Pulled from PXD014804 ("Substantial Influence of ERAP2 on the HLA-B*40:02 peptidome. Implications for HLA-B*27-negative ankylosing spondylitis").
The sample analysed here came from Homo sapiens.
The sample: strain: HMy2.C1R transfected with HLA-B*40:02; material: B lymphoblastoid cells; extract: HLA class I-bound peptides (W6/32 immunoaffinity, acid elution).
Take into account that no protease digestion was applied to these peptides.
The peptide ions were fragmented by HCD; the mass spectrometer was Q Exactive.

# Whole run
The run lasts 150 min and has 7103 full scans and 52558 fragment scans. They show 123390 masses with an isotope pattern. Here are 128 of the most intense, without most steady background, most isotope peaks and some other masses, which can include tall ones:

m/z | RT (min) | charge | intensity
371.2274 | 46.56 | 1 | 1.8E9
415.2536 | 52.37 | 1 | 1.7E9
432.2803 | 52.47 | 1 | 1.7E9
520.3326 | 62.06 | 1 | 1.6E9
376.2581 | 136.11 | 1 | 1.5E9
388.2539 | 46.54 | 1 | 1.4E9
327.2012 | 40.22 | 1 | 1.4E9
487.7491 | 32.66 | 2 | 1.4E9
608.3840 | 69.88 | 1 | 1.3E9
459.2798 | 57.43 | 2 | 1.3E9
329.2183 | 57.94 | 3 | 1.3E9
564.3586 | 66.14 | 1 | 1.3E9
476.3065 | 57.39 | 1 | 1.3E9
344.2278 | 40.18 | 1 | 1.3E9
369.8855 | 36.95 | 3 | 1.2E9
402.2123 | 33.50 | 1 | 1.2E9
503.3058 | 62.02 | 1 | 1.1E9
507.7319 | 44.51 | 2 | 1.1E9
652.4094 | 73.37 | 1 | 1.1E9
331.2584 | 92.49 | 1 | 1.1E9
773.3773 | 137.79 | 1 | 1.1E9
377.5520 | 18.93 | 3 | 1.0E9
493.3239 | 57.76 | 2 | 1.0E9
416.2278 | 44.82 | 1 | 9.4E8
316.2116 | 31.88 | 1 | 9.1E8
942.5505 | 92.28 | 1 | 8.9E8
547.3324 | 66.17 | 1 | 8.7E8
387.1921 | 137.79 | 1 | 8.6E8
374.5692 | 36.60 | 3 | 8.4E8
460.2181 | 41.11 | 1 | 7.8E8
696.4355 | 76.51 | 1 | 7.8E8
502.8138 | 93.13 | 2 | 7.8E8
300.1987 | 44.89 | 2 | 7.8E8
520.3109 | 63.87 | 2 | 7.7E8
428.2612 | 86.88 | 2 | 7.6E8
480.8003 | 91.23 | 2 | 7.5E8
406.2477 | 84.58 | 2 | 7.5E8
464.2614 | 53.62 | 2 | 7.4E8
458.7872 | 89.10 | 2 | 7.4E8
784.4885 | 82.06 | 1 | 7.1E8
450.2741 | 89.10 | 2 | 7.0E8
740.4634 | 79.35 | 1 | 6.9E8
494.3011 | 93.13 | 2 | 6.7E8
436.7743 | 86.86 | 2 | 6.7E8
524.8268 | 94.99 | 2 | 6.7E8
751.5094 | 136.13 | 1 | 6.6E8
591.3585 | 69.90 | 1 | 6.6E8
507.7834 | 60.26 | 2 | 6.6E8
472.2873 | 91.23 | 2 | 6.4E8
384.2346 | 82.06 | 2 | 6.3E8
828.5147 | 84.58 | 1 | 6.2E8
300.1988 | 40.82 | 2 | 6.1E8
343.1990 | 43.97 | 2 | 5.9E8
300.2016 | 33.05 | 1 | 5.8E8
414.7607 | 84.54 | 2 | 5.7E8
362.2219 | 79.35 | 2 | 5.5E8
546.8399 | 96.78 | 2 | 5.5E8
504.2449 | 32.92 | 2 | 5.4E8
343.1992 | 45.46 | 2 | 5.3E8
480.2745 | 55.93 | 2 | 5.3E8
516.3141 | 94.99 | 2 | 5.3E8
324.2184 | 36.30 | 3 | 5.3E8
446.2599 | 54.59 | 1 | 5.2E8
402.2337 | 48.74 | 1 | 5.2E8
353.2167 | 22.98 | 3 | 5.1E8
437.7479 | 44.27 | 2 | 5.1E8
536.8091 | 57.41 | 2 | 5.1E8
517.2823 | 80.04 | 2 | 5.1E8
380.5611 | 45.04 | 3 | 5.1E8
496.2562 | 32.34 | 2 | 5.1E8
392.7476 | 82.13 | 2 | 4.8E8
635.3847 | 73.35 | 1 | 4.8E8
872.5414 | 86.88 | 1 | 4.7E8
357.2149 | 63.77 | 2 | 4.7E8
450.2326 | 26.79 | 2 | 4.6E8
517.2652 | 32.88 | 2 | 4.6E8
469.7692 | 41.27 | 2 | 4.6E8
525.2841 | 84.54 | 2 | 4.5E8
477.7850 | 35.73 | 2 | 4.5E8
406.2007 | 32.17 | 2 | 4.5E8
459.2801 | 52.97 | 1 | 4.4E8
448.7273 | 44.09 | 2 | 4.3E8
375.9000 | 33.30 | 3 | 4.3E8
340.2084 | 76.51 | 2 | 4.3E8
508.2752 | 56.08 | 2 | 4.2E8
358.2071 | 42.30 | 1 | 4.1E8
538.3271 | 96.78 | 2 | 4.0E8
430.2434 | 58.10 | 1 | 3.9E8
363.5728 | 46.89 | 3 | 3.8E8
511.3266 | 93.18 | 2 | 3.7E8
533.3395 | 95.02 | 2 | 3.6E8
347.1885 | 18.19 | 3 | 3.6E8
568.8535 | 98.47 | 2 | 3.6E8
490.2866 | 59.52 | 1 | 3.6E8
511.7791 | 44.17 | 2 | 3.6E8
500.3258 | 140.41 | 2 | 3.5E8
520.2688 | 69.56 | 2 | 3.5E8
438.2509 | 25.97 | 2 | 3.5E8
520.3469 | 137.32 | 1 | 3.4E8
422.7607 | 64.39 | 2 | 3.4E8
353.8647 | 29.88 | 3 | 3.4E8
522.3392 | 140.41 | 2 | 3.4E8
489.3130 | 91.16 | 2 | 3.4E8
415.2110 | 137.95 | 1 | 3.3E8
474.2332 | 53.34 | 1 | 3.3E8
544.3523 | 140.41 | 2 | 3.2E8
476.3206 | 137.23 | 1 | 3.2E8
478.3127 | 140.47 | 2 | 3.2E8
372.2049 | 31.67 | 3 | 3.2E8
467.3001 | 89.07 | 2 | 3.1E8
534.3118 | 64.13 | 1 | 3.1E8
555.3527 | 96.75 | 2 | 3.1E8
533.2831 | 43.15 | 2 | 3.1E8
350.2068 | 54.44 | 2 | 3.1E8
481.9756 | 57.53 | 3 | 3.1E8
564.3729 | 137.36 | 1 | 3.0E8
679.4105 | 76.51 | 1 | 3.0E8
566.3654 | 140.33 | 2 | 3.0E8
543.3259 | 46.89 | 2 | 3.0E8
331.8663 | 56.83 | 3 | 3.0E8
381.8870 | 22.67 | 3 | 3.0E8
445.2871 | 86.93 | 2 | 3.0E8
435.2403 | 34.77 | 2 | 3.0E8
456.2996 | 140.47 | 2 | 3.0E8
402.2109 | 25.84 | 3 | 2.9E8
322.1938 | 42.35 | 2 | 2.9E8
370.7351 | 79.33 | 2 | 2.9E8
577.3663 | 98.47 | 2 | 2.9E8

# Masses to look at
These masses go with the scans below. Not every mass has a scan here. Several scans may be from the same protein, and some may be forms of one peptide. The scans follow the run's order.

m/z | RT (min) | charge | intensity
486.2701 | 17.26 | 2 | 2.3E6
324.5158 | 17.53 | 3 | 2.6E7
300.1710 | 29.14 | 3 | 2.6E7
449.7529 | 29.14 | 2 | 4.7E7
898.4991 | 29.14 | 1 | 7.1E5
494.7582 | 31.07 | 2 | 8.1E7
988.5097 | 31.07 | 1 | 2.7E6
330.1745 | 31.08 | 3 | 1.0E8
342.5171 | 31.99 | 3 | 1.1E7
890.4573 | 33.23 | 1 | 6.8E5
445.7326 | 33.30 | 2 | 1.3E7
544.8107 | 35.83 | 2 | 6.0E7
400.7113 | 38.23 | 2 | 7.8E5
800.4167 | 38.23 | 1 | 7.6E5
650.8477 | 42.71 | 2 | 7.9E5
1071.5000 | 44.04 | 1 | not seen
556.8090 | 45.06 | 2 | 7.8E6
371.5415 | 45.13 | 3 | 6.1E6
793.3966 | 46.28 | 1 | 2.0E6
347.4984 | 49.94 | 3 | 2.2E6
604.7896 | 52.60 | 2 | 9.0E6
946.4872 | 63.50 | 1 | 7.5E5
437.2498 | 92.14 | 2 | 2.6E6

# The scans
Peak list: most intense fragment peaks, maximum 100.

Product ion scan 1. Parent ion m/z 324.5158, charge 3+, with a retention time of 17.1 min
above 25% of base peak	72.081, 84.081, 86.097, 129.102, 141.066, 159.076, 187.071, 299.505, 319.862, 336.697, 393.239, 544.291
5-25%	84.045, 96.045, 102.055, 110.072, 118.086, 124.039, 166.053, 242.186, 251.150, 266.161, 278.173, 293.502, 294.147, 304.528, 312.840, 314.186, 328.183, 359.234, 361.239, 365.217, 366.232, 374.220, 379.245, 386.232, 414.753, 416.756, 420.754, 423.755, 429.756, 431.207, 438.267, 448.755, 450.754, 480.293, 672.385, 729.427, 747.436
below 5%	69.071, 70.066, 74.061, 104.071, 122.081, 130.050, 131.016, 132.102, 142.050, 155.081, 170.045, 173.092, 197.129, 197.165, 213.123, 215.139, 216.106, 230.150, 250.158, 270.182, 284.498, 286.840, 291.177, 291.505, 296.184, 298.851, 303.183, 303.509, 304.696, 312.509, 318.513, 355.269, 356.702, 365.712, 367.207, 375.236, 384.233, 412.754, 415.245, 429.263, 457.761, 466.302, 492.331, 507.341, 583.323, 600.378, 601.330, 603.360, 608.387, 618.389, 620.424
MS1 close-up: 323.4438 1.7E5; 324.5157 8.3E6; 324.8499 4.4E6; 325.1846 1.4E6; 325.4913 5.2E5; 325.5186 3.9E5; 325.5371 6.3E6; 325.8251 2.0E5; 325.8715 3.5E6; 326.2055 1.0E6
Matched peaks:
ion	m/z
y1	166.05
y2	294.15
y3	431.21
y3++	216.11
y4	544.29
y5	672.39
y5++	336.70
y6++	393.24
y7++	457.76
b2	187.07
y2-CH4SO	230.15
y3-CH4SO	367.21
y4-CH4SO	480.29
y5-CH4SO	608.39
y5-CH4SO++	304.70
y5-NH3++	328.18
y6-CH4SO++	361.24
y7-H2O++	448.76
a2	159.08
parent-CH4SO+++	303.18
parent-H2O+++	318.51
int IKI	355.27
int KIH	379.25
int IKIH	492.33
int KIHK	507.34
immonium E-H2O	84.05
immonium K-NH3	84.08
immonium L/I	86.10
immonium E	102.06
immonium H	110.07
Best match: GEIKIHKM(ox), 99%
Source protein: LIM domain and actin-binding protein 1 (LIMA1, Q9UHB6)

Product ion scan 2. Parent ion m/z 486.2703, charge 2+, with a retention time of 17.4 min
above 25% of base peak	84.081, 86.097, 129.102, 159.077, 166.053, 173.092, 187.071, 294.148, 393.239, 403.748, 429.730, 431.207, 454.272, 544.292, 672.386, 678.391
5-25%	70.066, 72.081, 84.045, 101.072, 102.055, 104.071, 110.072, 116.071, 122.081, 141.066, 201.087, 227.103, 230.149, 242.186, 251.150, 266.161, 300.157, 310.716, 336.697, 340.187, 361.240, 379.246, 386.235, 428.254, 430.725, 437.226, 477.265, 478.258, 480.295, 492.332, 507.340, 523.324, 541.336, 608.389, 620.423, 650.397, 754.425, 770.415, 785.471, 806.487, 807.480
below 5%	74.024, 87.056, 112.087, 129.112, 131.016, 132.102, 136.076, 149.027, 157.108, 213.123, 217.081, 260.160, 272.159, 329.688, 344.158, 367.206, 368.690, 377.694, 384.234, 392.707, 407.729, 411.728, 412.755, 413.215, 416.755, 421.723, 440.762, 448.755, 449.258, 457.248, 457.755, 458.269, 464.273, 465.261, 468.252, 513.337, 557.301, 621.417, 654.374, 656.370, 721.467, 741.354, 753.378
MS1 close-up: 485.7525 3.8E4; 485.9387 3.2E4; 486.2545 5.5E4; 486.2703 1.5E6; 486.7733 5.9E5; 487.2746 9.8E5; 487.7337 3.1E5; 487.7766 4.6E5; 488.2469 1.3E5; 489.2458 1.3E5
The same neutral mass as scan 1, at another charge and at about the same time. Shared peaks include scan 1's b2, y1, y2, y3, y4, y5, y5++ and y6++.
Matched peaks:
ion	m/z
y1	166.05
y2	294.15
y3	431.21
y4	544.29
y5	672.39
y5++	336.70
y6	785.47
y6++	393.24
b2	187.07
b3	300.16
b4	428.25
b5	541.34
b6	678.39
b7	806.49
b7++	403.75
y2-CH4SO	230.15
y3-CH4SO	367.21
y4-CH4SO	480.30
y5-CH4SO	608.39
y6-CH4SO	721.47
y6-CH4SO++	361.24
y7-H2O++	448.76
b5-H2O	523.32
a2	159.08
a3	272.16
a5	513.34
a6	650.40
parent-CH4SO++	454.27
parent-H2O++	477.27
int IK	242.19
int IH	251.15
int HK	266.16
int KIH	379.25
int IKIH	492.33
int KIHK	507.34
immonium E-H2O	84.05
immonium K-NH3	84.08
immonium L/I	86.10
immonium E	102.06
immonium H	110.07
y7-H2O++ isotope	449.26
Best match: GEIKIHKM(ox), 99%
Source protein: LIM domain and actin-binding protein 1 (LIMA1, Q9UHB6)

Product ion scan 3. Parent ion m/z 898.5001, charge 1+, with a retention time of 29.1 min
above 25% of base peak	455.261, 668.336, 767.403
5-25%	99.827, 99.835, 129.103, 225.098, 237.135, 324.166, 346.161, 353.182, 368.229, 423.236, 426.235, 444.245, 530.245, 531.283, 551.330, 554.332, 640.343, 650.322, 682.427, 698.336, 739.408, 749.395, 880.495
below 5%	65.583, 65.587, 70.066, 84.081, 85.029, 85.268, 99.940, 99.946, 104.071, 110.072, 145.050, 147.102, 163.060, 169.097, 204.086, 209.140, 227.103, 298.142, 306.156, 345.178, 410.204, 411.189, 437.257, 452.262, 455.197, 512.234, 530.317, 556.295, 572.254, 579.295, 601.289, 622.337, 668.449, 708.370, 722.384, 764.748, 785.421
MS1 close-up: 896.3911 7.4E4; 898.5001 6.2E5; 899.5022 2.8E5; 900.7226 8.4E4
Matched peaks:
ion	m/z
y3	368.23
y4	455.26
y5	554.33
y6	682.43
b3	345.18
b4	444.25
b5	531.28
b6	668.34
b7	767.40
b4-H2O	426.24
b6-H2O	650.32
b7-H2O	749.40
a6	640.34
a7	739.41
parent-H2O	880.50
int HV-CO	209.14
int SH	225.10
int HV	237.14
int VSH-H2O	306.16
int VSH	324.17
int VSHV	423.24
int KVSH	452.26
immonium K-NH3	84.08
immonium H	110.07
Best match: SEKVSHVL, 99%
Source protein: Talin-1 (TLN1, Q9Y490)

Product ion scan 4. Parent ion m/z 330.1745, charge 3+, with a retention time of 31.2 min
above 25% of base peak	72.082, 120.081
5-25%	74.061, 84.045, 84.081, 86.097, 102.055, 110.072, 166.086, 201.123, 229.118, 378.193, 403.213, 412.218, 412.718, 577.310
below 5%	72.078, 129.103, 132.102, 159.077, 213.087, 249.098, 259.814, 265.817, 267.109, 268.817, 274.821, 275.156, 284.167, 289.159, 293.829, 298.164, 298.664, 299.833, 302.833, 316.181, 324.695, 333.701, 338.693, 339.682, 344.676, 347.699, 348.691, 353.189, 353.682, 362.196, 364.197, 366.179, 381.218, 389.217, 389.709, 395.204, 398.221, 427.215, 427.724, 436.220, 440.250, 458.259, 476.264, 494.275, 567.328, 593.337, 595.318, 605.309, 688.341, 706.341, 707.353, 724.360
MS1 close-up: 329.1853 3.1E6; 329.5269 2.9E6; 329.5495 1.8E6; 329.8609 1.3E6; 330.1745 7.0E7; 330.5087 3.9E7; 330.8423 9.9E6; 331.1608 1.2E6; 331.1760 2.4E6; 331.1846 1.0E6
Matched peaks:
ion	m/z
y1	166.09
b2	229.12
b3	366.18
b4	494.28
b5	593.34
b7++	412.22
y7-H2O++	436.22
b4-H2O	476.26
b6-NH3++	353.19
b7-H2O++	403.21
a2	201.12
int EH-H2O	249.10
int EH	267.11
int EHK	395.20
int KVET	458.26
immonium V	72.08
immonium T	74.06
immonium E-H2O	84.05
immonium K-NH3	84.08
immonium E	102.06
immonium H	110.07
immonium F	120.08
Best match: VEHKVETF, 95%
Source protein: Small ribosomal subunit protein eS7 (RPS7, P62081)

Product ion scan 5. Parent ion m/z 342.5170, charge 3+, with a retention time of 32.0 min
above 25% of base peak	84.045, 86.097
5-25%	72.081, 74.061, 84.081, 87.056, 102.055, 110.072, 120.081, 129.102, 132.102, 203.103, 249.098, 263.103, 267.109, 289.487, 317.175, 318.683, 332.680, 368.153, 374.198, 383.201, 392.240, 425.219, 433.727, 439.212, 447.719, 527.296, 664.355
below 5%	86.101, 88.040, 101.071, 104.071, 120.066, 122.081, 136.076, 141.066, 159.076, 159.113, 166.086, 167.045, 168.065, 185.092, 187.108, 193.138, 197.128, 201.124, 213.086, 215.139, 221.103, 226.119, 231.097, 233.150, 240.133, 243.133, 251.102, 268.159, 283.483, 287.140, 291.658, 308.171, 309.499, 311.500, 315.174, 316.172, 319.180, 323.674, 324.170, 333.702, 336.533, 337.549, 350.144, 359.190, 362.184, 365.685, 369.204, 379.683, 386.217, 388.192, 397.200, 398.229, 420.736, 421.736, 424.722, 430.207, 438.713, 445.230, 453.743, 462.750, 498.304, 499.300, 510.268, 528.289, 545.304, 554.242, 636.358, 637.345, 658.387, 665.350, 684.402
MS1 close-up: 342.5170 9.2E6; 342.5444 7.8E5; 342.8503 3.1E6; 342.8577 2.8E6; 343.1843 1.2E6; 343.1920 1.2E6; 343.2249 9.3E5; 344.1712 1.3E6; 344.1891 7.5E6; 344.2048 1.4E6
Matched peaks:
ion	m/z
y1	132.10
y4	545.30
y5	658.39
y6++	398.23
y7++	462.75
b2	231.10
b3	368.15
b5	637.35
b5++	319.18
b6++	383.20
b7++	447.72
y2-H2O	243.13
y4-H2O	527.30
y7-H2O++	453.74
b2-H2O	213.09
b3-H2O	350.14
b6-H2O++	374.20
b7-H2O++	438.71
b7-NH3++	439.21
a1	74.06
a2	203.10
int EH-H2O	249.10
int EH	267.11
immonium E-H2O	84.05
immonium L/I	86.10
immonium Q	101.07
immonium E	102.06
immonium H	110.07
Best match: TEHIRQEL, 99%
Source protein: Talin-1 (TLN1, Q9Y490)

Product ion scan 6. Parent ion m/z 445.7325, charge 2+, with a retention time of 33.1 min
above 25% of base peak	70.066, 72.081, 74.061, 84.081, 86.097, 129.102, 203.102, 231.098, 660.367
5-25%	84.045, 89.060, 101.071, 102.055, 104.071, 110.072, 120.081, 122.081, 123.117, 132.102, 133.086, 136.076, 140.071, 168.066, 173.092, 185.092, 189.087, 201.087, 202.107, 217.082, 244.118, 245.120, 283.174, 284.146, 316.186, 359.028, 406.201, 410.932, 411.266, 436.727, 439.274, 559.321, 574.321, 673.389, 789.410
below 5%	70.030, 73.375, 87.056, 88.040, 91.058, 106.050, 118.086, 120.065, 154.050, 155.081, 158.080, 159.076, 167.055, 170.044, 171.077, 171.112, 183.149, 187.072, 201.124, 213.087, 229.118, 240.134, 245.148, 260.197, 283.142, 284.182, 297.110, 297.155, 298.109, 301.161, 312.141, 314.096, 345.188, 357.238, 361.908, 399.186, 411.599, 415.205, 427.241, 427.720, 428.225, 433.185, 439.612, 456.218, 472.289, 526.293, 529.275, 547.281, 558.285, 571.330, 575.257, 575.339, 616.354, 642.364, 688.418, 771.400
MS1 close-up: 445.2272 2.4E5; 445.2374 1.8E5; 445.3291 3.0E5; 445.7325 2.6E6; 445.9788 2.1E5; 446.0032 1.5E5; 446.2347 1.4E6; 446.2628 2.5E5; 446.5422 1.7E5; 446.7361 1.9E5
Matched peaks:
ion	m/z
y1	132.10
y3	316.19
y4	472.29
y5	559.32
y6	660.37
y7	789.41
b2	231.10
y2-H2O	201.12
y7-H2O	771.40
b2-H2O	213.09
a1	74.06
a2	203.10
parent-H2O++	436.73
int TS-H2O	171.08
int PS	185.09
int TS	189.09
int TSR	345.19
int SRPS	428.23
immonium P	70.07
immonium E-H2O	84.05
immonium L/I	86.10
immonium E	102.06
Best match: TETSRPSL, 99%
Source protein: Phosphatidylinositol 3,4,5-trisphosphate 5-phosphatase 1 (INPP5D, Q92835)

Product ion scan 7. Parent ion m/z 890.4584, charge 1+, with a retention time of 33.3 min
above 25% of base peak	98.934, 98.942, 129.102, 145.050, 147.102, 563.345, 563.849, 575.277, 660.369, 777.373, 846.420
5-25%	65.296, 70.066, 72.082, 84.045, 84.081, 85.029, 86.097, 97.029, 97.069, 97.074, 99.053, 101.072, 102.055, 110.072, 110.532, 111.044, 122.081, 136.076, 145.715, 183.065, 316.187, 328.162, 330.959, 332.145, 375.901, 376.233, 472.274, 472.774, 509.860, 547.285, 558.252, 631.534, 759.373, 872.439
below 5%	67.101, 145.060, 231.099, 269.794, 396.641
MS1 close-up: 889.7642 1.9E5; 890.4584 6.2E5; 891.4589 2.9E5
The same neutral mass as scan 6, at another charge and at about the same time. Shared peaks include that scan's b2, y3 and y6.
Matched peaks:
ion	m/z
y3	316.19
y6	660.37
b2	231.10
b3	332.15
b5	575.28
b7	759.37
b5-NH3	558.25
a5	547.29
parent-H2O	872.44
immonium P	70.07
immonium E-H2O	84.05
immonium L/I	86.10
immonium E	102.06
Best match: TETSRPSL, 95%
Source protein: Phosphatidylinositol 3,4,5-trisphosphate 5-phosphatase 1 (INPP5D, Q92835)

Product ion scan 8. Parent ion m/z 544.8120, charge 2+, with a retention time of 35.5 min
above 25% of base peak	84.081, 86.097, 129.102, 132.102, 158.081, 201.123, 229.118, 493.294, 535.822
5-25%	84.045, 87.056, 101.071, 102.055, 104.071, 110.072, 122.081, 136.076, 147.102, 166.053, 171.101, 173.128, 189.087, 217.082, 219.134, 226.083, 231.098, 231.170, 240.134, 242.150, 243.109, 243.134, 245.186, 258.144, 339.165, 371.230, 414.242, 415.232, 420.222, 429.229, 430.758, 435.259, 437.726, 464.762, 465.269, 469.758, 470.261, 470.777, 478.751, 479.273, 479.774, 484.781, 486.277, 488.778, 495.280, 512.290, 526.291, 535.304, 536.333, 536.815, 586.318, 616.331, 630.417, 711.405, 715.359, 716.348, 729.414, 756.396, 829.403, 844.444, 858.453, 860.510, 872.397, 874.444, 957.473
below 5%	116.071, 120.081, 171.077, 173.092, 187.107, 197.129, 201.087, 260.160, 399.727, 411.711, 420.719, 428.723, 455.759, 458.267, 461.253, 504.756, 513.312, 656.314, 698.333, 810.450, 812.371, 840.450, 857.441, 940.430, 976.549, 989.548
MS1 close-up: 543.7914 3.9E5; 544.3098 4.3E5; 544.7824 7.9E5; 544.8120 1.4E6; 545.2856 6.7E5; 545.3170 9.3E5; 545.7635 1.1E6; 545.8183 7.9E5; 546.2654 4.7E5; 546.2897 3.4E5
Matched peaks:
ion	m/z
y1	132.10
y2	245.19
y5	630.42
y7	860.51
y7++	430.76
y8	989.55
y8++	495.28
b2	229.12
b6	716.35
b7	844.44
y6-H2O++	371.23
y8-H2O++	486.28
b6-H2O	698.33
b8-H2O++	470.26
a2	201.12
immonium E-H2O	84.05
immonium K-NH3	84.08
immonium L/I	86.10
immonium E	102.06
Best match: VETEKEKIL, 99%
Source protein: Phosphatidylinositol 3,4,5-trisphosphate 5-phosphatase 1 (INPP5D, Q92835)

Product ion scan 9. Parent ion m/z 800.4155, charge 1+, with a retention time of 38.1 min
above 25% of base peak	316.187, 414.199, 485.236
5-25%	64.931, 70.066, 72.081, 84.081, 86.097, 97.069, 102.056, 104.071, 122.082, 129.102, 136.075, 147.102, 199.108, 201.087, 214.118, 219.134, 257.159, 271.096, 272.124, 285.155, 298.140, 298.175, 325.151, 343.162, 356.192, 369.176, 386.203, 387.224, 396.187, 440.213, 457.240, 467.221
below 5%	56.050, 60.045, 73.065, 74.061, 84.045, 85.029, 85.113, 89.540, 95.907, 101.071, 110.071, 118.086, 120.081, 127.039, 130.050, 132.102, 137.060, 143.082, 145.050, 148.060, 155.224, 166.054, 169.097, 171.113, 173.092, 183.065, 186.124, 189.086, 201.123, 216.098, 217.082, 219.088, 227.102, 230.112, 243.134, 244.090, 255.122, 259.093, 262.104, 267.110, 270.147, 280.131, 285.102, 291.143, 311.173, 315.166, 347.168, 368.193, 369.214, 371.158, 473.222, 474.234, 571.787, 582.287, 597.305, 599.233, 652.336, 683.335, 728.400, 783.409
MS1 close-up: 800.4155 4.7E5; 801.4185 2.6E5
Matched peaks:
ion	m/z
y1	118.09
y2	219.13
y3	316.19
y4	387.22
b2	201.09
b3	272.12
b4	343.16
b5	414.20
b6	485.24
b7	582.29
b8	683.34
y2-H2O	201.12
y3-H2O	298.18
y4-H2O	369.21
b4-H2O	325.15
b5-H2O	396.19
b6-H2O	467.22
a2	173.09
a4	315.17
a5	386.20
a6	457.24
int AA	143.08
int AP	169.10
int PT-CO	171.11
int PT	199.11
int AAA	214.12
int APT	270.15
int AAAA	285.16
int AAAP	311.17
immonium P	70.07
immonium V	72.08
immonium T	74.06
immonium E-H2O	84.05
immonium E	102.06
Best match: AEAAAAPTV, 85%; AEAAAAPSL, 15%
More than one sequence is compatible with the scan.
Source protein: Numb-like protein (NUMBL, Q9Y6R0)

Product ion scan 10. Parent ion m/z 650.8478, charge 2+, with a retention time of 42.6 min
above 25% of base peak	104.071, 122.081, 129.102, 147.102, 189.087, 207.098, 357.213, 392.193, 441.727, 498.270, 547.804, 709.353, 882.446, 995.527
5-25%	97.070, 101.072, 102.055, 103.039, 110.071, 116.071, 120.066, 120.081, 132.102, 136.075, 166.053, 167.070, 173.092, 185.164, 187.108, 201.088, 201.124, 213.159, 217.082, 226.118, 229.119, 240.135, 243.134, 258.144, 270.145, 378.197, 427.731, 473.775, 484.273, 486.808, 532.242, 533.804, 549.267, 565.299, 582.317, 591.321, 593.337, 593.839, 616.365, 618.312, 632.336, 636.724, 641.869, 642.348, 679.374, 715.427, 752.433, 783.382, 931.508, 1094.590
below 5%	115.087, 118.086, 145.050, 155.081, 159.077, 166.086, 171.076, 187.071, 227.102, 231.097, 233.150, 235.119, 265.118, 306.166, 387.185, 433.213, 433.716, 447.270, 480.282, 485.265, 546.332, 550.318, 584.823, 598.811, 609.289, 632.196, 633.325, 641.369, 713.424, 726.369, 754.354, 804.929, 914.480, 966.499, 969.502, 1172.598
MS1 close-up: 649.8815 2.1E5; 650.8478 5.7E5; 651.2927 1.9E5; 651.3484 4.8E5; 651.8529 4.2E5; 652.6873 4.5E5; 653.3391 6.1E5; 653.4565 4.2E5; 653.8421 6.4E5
Matched peaks:
ion	m/z
y1	120.07
y2	207.10
y3	306.17
y7	752.43
y10	1172.60
b2	258.14
b4	549.27
b6	783.38
b6++	392.19
b7	882.45
b7++	441.73
b8	995.53
b8++	498.27
b9	1094.59
b9++	547.80
b10++	591.32
y1-H2O	102.06
y2-H2O	189.09
b2-H2O	240.14
b4-NH3	532.24
b7-NH3++	433.21
b10-H2O++	582.32
int VI-CO	185.16
int VS	187.11
int VI	213.16
int QP	226.12
int PH	235.12
int PHVI	447.27
immonium Q	101.07
immonium H	110.07
immonium Y	136.08
Best match: KEYQPHVIVST, 99%
Source protein: Alpha-adducin (ADD1, P35611)

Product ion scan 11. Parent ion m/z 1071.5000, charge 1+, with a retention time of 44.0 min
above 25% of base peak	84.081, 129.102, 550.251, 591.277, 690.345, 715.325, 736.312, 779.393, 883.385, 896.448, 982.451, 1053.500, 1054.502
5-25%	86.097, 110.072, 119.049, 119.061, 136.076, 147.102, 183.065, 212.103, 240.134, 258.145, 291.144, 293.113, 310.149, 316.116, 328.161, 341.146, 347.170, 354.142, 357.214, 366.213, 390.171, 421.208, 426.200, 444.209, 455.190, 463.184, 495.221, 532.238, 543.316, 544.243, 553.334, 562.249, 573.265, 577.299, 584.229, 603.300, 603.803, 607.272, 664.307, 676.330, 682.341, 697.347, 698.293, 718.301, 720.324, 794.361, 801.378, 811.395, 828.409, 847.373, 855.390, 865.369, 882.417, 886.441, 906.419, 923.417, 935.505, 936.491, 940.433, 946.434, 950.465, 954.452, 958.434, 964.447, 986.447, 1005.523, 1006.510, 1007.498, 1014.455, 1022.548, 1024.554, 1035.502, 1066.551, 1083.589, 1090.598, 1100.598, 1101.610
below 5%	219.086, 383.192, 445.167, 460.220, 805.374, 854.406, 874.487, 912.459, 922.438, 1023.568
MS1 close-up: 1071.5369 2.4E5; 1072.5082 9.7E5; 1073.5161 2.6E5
Matched peaks:
ion	m/z
y7	779.39
b2	293.11
b3	421.21
b4	550.25
b5	607.27
b6	736.31
b7	883.39
b8	982.45
b4-H2O	532.24
b6-H2O	718.30
b7-H2O	865.37
b8-H2O	964.45
a7	855.39
a8	954.45
int EGE	316.12
int EKEG	444.21
int EGEF	463.18
immonium K-NH3	84.08
immonium Y	136.08
Best match: YEKEGEFVA, 99%
Source protein: Proliferation-associated protein 2G4 (PA2G4, Q9UQ80)

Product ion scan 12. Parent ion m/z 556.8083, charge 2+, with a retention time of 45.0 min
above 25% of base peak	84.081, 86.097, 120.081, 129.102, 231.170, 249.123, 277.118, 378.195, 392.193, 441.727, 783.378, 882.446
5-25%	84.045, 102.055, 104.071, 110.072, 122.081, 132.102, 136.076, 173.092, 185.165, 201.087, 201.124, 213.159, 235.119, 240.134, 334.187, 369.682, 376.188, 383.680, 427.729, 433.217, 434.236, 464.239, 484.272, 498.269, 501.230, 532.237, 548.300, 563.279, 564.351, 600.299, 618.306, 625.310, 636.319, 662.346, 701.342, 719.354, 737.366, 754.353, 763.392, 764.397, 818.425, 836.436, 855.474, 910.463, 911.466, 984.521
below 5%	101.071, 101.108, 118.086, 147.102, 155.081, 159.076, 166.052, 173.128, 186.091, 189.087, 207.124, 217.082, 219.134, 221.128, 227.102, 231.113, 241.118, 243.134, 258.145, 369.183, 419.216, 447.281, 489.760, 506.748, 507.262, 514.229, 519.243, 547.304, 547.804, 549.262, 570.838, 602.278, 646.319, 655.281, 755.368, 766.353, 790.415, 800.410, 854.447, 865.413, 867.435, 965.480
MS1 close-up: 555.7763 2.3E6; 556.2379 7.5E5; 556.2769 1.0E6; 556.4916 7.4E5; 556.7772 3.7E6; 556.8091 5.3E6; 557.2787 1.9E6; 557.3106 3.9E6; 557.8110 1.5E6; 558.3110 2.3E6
Relative to scan 10, this peptide measures about 188.08 Da lighter. The peaks in common include scan 10's b2, b4, b6, b6++, b7, b7++ and b8++. Moved by the same mass: that scan's y3 to 118.09 (y1 here), y7 to 564.35 (y5 here), y10 to 984.52 (y8 here).
Matched peaks:
ion	m/z
y1	118.09
y2	231.17
y5	564.35
y7	855.47
y8	984.52
b2	258.15
b4	549.26
b5	646.32
b6	783.38
b6++	392.19
b7	882.45
b7++	441.73
b8++	498.27
y2-H2O	213.16
b2-H2O	240.13
b2-NH3	241.12
b4-NH3	532.24
b6-NH3	766.35
b6-NH3++	383.68
b7-NH3	865.41
b7-NH3++	433.22
b8-NH3++	489.76
a1	101.11
a7	854.45
parent-H2O++	547.80
parent-NH3++	548.30
int PHV	334.19
immonium E-H2O	84.05
immonium K-NH3	84.08
immonium L/I	86.10
immonium Q	101.07
immonium E	102.06
immonium H	110.07
immonium Y	136.08
Best match: KEYQPHVIV, 99%
Source protein: Alpha-adducin (ADD1, P35611)
Likely also present: AEFTVETRSA, 2+, precursor 555.78. Ions: b2 201.09, y4 434.24, y5 563.28, y6 662.35, y7 763.39, y8 910.46

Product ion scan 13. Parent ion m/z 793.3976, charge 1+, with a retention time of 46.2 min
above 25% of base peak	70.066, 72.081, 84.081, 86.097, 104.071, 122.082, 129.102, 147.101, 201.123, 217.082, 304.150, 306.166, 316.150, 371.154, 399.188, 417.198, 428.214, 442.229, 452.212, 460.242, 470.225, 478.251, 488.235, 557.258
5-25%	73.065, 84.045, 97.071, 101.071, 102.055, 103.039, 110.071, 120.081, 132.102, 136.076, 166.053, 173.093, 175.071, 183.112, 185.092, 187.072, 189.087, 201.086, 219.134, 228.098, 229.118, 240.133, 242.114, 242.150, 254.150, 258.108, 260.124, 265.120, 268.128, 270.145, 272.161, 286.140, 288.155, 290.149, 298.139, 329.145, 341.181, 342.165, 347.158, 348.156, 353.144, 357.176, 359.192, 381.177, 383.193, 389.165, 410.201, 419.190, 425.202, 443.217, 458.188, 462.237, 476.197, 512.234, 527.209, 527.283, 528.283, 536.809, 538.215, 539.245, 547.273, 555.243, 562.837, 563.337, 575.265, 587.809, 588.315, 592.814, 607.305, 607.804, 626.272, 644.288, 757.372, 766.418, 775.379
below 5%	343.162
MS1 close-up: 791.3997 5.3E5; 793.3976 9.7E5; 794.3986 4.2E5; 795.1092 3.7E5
Matched peaks:
ion	m/z
y1	132.10
y2	219.13
y3	306.17
y5	478.25
b2	217.08
b3	316.15
b4	417.20
b5	488.24
b6	575.27
y2-H2O	201.12
y4-H2O	359.19
y5-H2O	460.24
b4-H2O	399.19
b5-H2O	470.23
b6-H2O	557.26
b7-H2O	644.29
a2	189.09
a3	288.16
a6	547.27
parent-H2O	775.38
int TAS-H2O	242.11
int VTA-H2O	254.15
int TAS	260.12
int VTA	272.16
int TASS	347.16
immonium V	72.08
immonium E-H2O	84.05
immonium L/I	86.10
immonium E	102.06
Best match: SEVTASSL, 85%; SEVTASIS, 10%
More than one sequence is compatible with the scan.
Source protein: Alpha-adducin (ADD1, P35611) (or a close relative)

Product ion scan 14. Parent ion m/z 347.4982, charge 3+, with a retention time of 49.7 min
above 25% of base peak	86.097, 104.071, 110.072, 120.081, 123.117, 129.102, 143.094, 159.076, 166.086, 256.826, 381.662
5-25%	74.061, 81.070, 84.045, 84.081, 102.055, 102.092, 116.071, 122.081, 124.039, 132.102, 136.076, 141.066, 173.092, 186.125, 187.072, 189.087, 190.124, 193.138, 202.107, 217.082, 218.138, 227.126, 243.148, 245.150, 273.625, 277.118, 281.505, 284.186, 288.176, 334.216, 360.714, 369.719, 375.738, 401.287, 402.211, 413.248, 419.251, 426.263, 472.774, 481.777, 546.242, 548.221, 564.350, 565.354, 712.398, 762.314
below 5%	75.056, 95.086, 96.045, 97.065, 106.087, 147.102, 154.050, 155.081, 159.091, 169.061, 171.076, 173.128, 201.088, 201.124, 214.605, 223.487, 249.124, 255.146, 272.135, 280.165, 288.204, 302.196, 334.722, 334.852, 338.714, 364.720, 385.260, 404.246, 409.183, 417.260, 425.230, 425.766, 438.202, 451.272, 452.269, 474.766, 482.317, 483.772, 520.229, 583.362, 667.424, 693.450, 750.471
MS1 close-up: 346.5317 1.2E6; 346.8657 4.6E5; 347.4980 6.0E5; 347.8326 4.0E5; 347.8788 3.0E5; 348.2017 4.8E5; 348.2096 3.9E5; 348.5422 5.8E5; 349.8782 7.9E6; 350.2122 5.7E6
Matched peaks:
ion	m/z
y1	166.09
b2	217.08
b5	548.22
b7	762.31
b7++	381.66
b8++	438.20
a2	189.09
a5	520.23
int GHVD	409.18
immonium E-H2O	84.05
immonium L/I	86.10
immonium E	102.06
immonium H	110.07
immonium F	120.08
Best match: SEHGHVDLF, 85%
Source protein: Serine/threonine-protein kinase ATR (ATR, Q13535)

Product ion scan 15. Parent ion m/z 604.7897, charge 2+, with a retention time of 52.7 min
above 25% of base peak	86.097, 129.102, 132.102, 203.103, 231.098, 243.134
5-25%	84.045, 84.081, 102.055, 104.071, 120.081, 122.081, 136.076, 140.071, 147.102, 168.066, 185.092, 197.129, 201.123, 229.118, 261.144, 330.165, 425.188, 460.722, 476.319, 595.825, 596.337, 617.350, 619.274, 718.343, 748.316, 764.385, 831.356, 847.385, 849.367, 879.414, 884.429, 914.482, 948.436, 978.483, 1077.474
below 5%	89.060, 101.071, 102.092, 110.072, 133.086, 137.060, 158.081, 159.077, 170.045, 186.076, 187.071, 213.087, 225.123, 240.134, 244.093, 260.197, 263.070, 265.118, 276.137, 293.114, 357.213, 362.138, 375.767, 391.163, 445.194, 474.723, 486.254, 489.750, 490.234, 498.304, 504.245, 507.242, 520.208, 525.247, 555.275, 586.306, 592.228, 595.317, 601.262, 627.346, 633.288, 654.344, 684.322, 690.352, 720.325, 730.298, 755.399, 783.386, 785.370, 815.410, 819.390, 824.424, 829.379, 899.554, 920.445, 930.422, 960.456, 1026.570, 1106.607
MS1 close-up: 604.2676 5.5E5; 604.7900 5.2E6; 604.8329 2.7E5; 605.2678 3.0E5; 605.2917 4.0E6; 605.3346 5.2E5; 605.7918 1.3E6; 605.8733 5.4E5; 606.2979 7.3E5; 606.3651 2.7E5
Matched peaks:
ion	m/z
y1	132.10
y2	261.14
y5	617.35
y6	764.39
y7	879.41
y8	978.48
y8++	489.75
b2	231.10
b3	330.17
b4	445.19
b5	592.23
b6	720.33
b7	849.37
b7++	425.19
b8	948.44
b8++	474.72
b9	1077.47
y2-H2O	243.13
y7-CH4SO	815.41
y8-CH4SO	914.48
b2-H2O	213.09
b7-CH4SO	785.37
b7-H2O	831.36
b8-H2O	930.42
a2	203.10
a8	920.45
int EV-CO	201.12
int EV	229.12
int DM(ox)	263.07
int M(ox)K	276.14
int KEV	357.21
int VDM(ox)	362.14
int DM(ox)K	391.16
int KEVE	486.25
int VDM(ox)K	490.23
int DM(ox)KE	520.21
immonium E-H2O	84.05
immonium K-NH3	84.08
immonium L/I	86.10
immonium E	102.06
Best match: TEVDM(ox)KEVEL, 99%
Source protein: Amino acid transporter heavy chain SLC3A2 (SLC3A2, P08195)

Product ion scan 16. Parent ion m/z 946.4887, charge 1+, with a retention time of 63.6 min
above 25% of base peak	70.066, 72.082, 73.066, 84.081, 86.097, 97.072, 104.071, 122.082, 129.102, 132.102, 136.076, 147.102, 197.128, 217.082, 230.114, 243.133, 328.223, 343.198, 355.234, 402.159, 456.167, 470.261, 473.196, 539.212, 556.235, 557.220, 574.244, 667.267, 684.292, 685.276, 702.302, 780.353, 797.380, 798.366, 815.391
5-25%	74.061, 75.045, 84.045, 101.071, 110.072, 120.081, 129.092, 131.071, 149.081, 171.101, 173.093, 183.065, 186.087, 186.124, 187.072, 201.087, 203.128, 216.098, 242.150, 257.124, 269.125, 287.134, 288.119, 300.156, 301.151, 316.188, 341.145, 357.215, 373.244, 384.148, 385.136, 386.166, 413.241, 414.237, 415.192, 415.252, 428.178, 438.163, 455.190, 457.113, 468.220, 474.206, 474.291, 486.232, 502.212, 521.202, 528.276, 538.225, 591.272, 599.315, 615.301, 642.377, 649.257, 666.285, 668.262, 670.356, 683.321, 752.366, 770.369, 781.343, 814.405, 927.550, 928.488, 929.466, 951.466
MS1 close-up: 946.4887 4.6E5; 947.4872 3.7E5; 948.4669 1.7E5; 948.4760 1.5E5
Matched peaks:
ion	m/z
y1	132.10
y3	373.24
y4	474.29
b2	217.08
b3	288.12
b4	402.16
b5	473.20
b6	574.24
b7	702.30
b8	815.39
y3-H2O	355.23
b4-H2O	384.15
b4-NH3	385.14
b5-H2O	455.19
b5-NH3	456.17
b6-H2O	556.24
b6-NH3	557.22
b7-H2O	684.29
b7-NH3	685.28
b8-H2O	797.38
b8-NH3	798.37
parent-H2O	928.49
parent-NH3	929.47
int ANA	257.12
int NAT-H2O	269.13
int NAT	287.13
int ATQ	301.15
int TQL	343.20
int EANA	386.17
int ATQL	414.24
int NATQ	415.19
immonium T	74.06
immonium E-H2O	84.05
immonium L/I	86.10
immonium Q	101.07
Best match: SEANATQLL, 98%
Source protein: Protein CIP2A (CIP2A, Q8TCG1)

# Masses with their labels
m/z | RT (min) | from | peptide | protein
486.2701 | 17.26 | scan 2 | GEIKIHKM(ox) | LIMA1
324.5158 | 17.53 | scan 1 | GEIKIHKM(ox) | LIMA1
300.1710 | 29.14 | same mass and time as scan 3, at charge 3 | SEKVSHVL | TLN1
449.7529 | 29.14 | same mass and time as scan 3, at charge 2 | SEKVSHVL | TLN1
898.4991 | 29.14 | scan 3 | SEKVSHVL | TLN1
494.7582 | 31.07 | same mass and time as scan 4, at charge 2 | VEHKVETF | RPS7
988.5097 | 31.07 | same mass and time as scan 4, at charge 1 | VEHKVETF | RPS7
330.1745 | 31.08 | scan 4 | VEHKVETF | RPS7
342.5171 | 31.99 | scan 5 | TEHIRQEL | TLN1
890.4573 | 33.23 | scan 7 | TETSRPSL | INPP5D
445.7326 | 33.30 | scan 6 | TETSRPSL | INPP5D
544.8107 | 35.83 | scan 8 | VETEKEKIL | INPP5D
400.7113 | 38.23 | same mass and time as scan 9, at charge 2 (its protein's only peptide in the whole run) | AEAAAAPTV | NUMBL (rests on one peptide)
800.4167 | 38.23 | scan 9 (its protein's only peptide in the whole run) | AEAAAAPTV | NUMBL (rests on one peptide)
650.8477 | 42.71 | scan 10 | KEYQPHVIVST | ADD1
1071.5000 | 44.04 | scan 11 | YEKEGEFVA | PA2G4
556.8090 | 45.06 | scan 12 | KEYQPHVIV | ADD1
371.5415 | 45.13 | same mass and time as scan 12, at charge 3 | KEYQPHVIV | ADD1
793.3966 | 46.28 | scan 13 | SEVTASSL | ADD1 (or a close relative)
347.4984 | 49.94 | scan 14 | SEHGHVDLF | ATR
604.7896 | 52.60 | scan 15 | TEVDM(ox)KEVEL | SLC3A2
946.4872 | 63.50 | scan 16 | SEANATQLL | CIP2A
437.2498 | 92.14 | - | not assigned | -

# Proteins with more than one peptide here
- Scans 3 and 5: 2 peptides of Talin-1 (TLN1, Q9Y490). These scans cover residues 1958-1965 and 2150-2157 of its 2541 residues.
- Scans 6, 7 and 8: 2 peptides of Phosphatidylinositol 3,4,5-trisphosphate 5-phosphatase 1 (INPP5D, Q92835). These scans cover residues 153-160 and 361-369 of its 1189 residues.
- Scans 10, 12 and 13: 3 peptides of Alpha-adducin (ADD1, P35611). These scans cover residues 190-197 and 548-558 of its 737 residues. 1 of the peptides could also come from a close relative.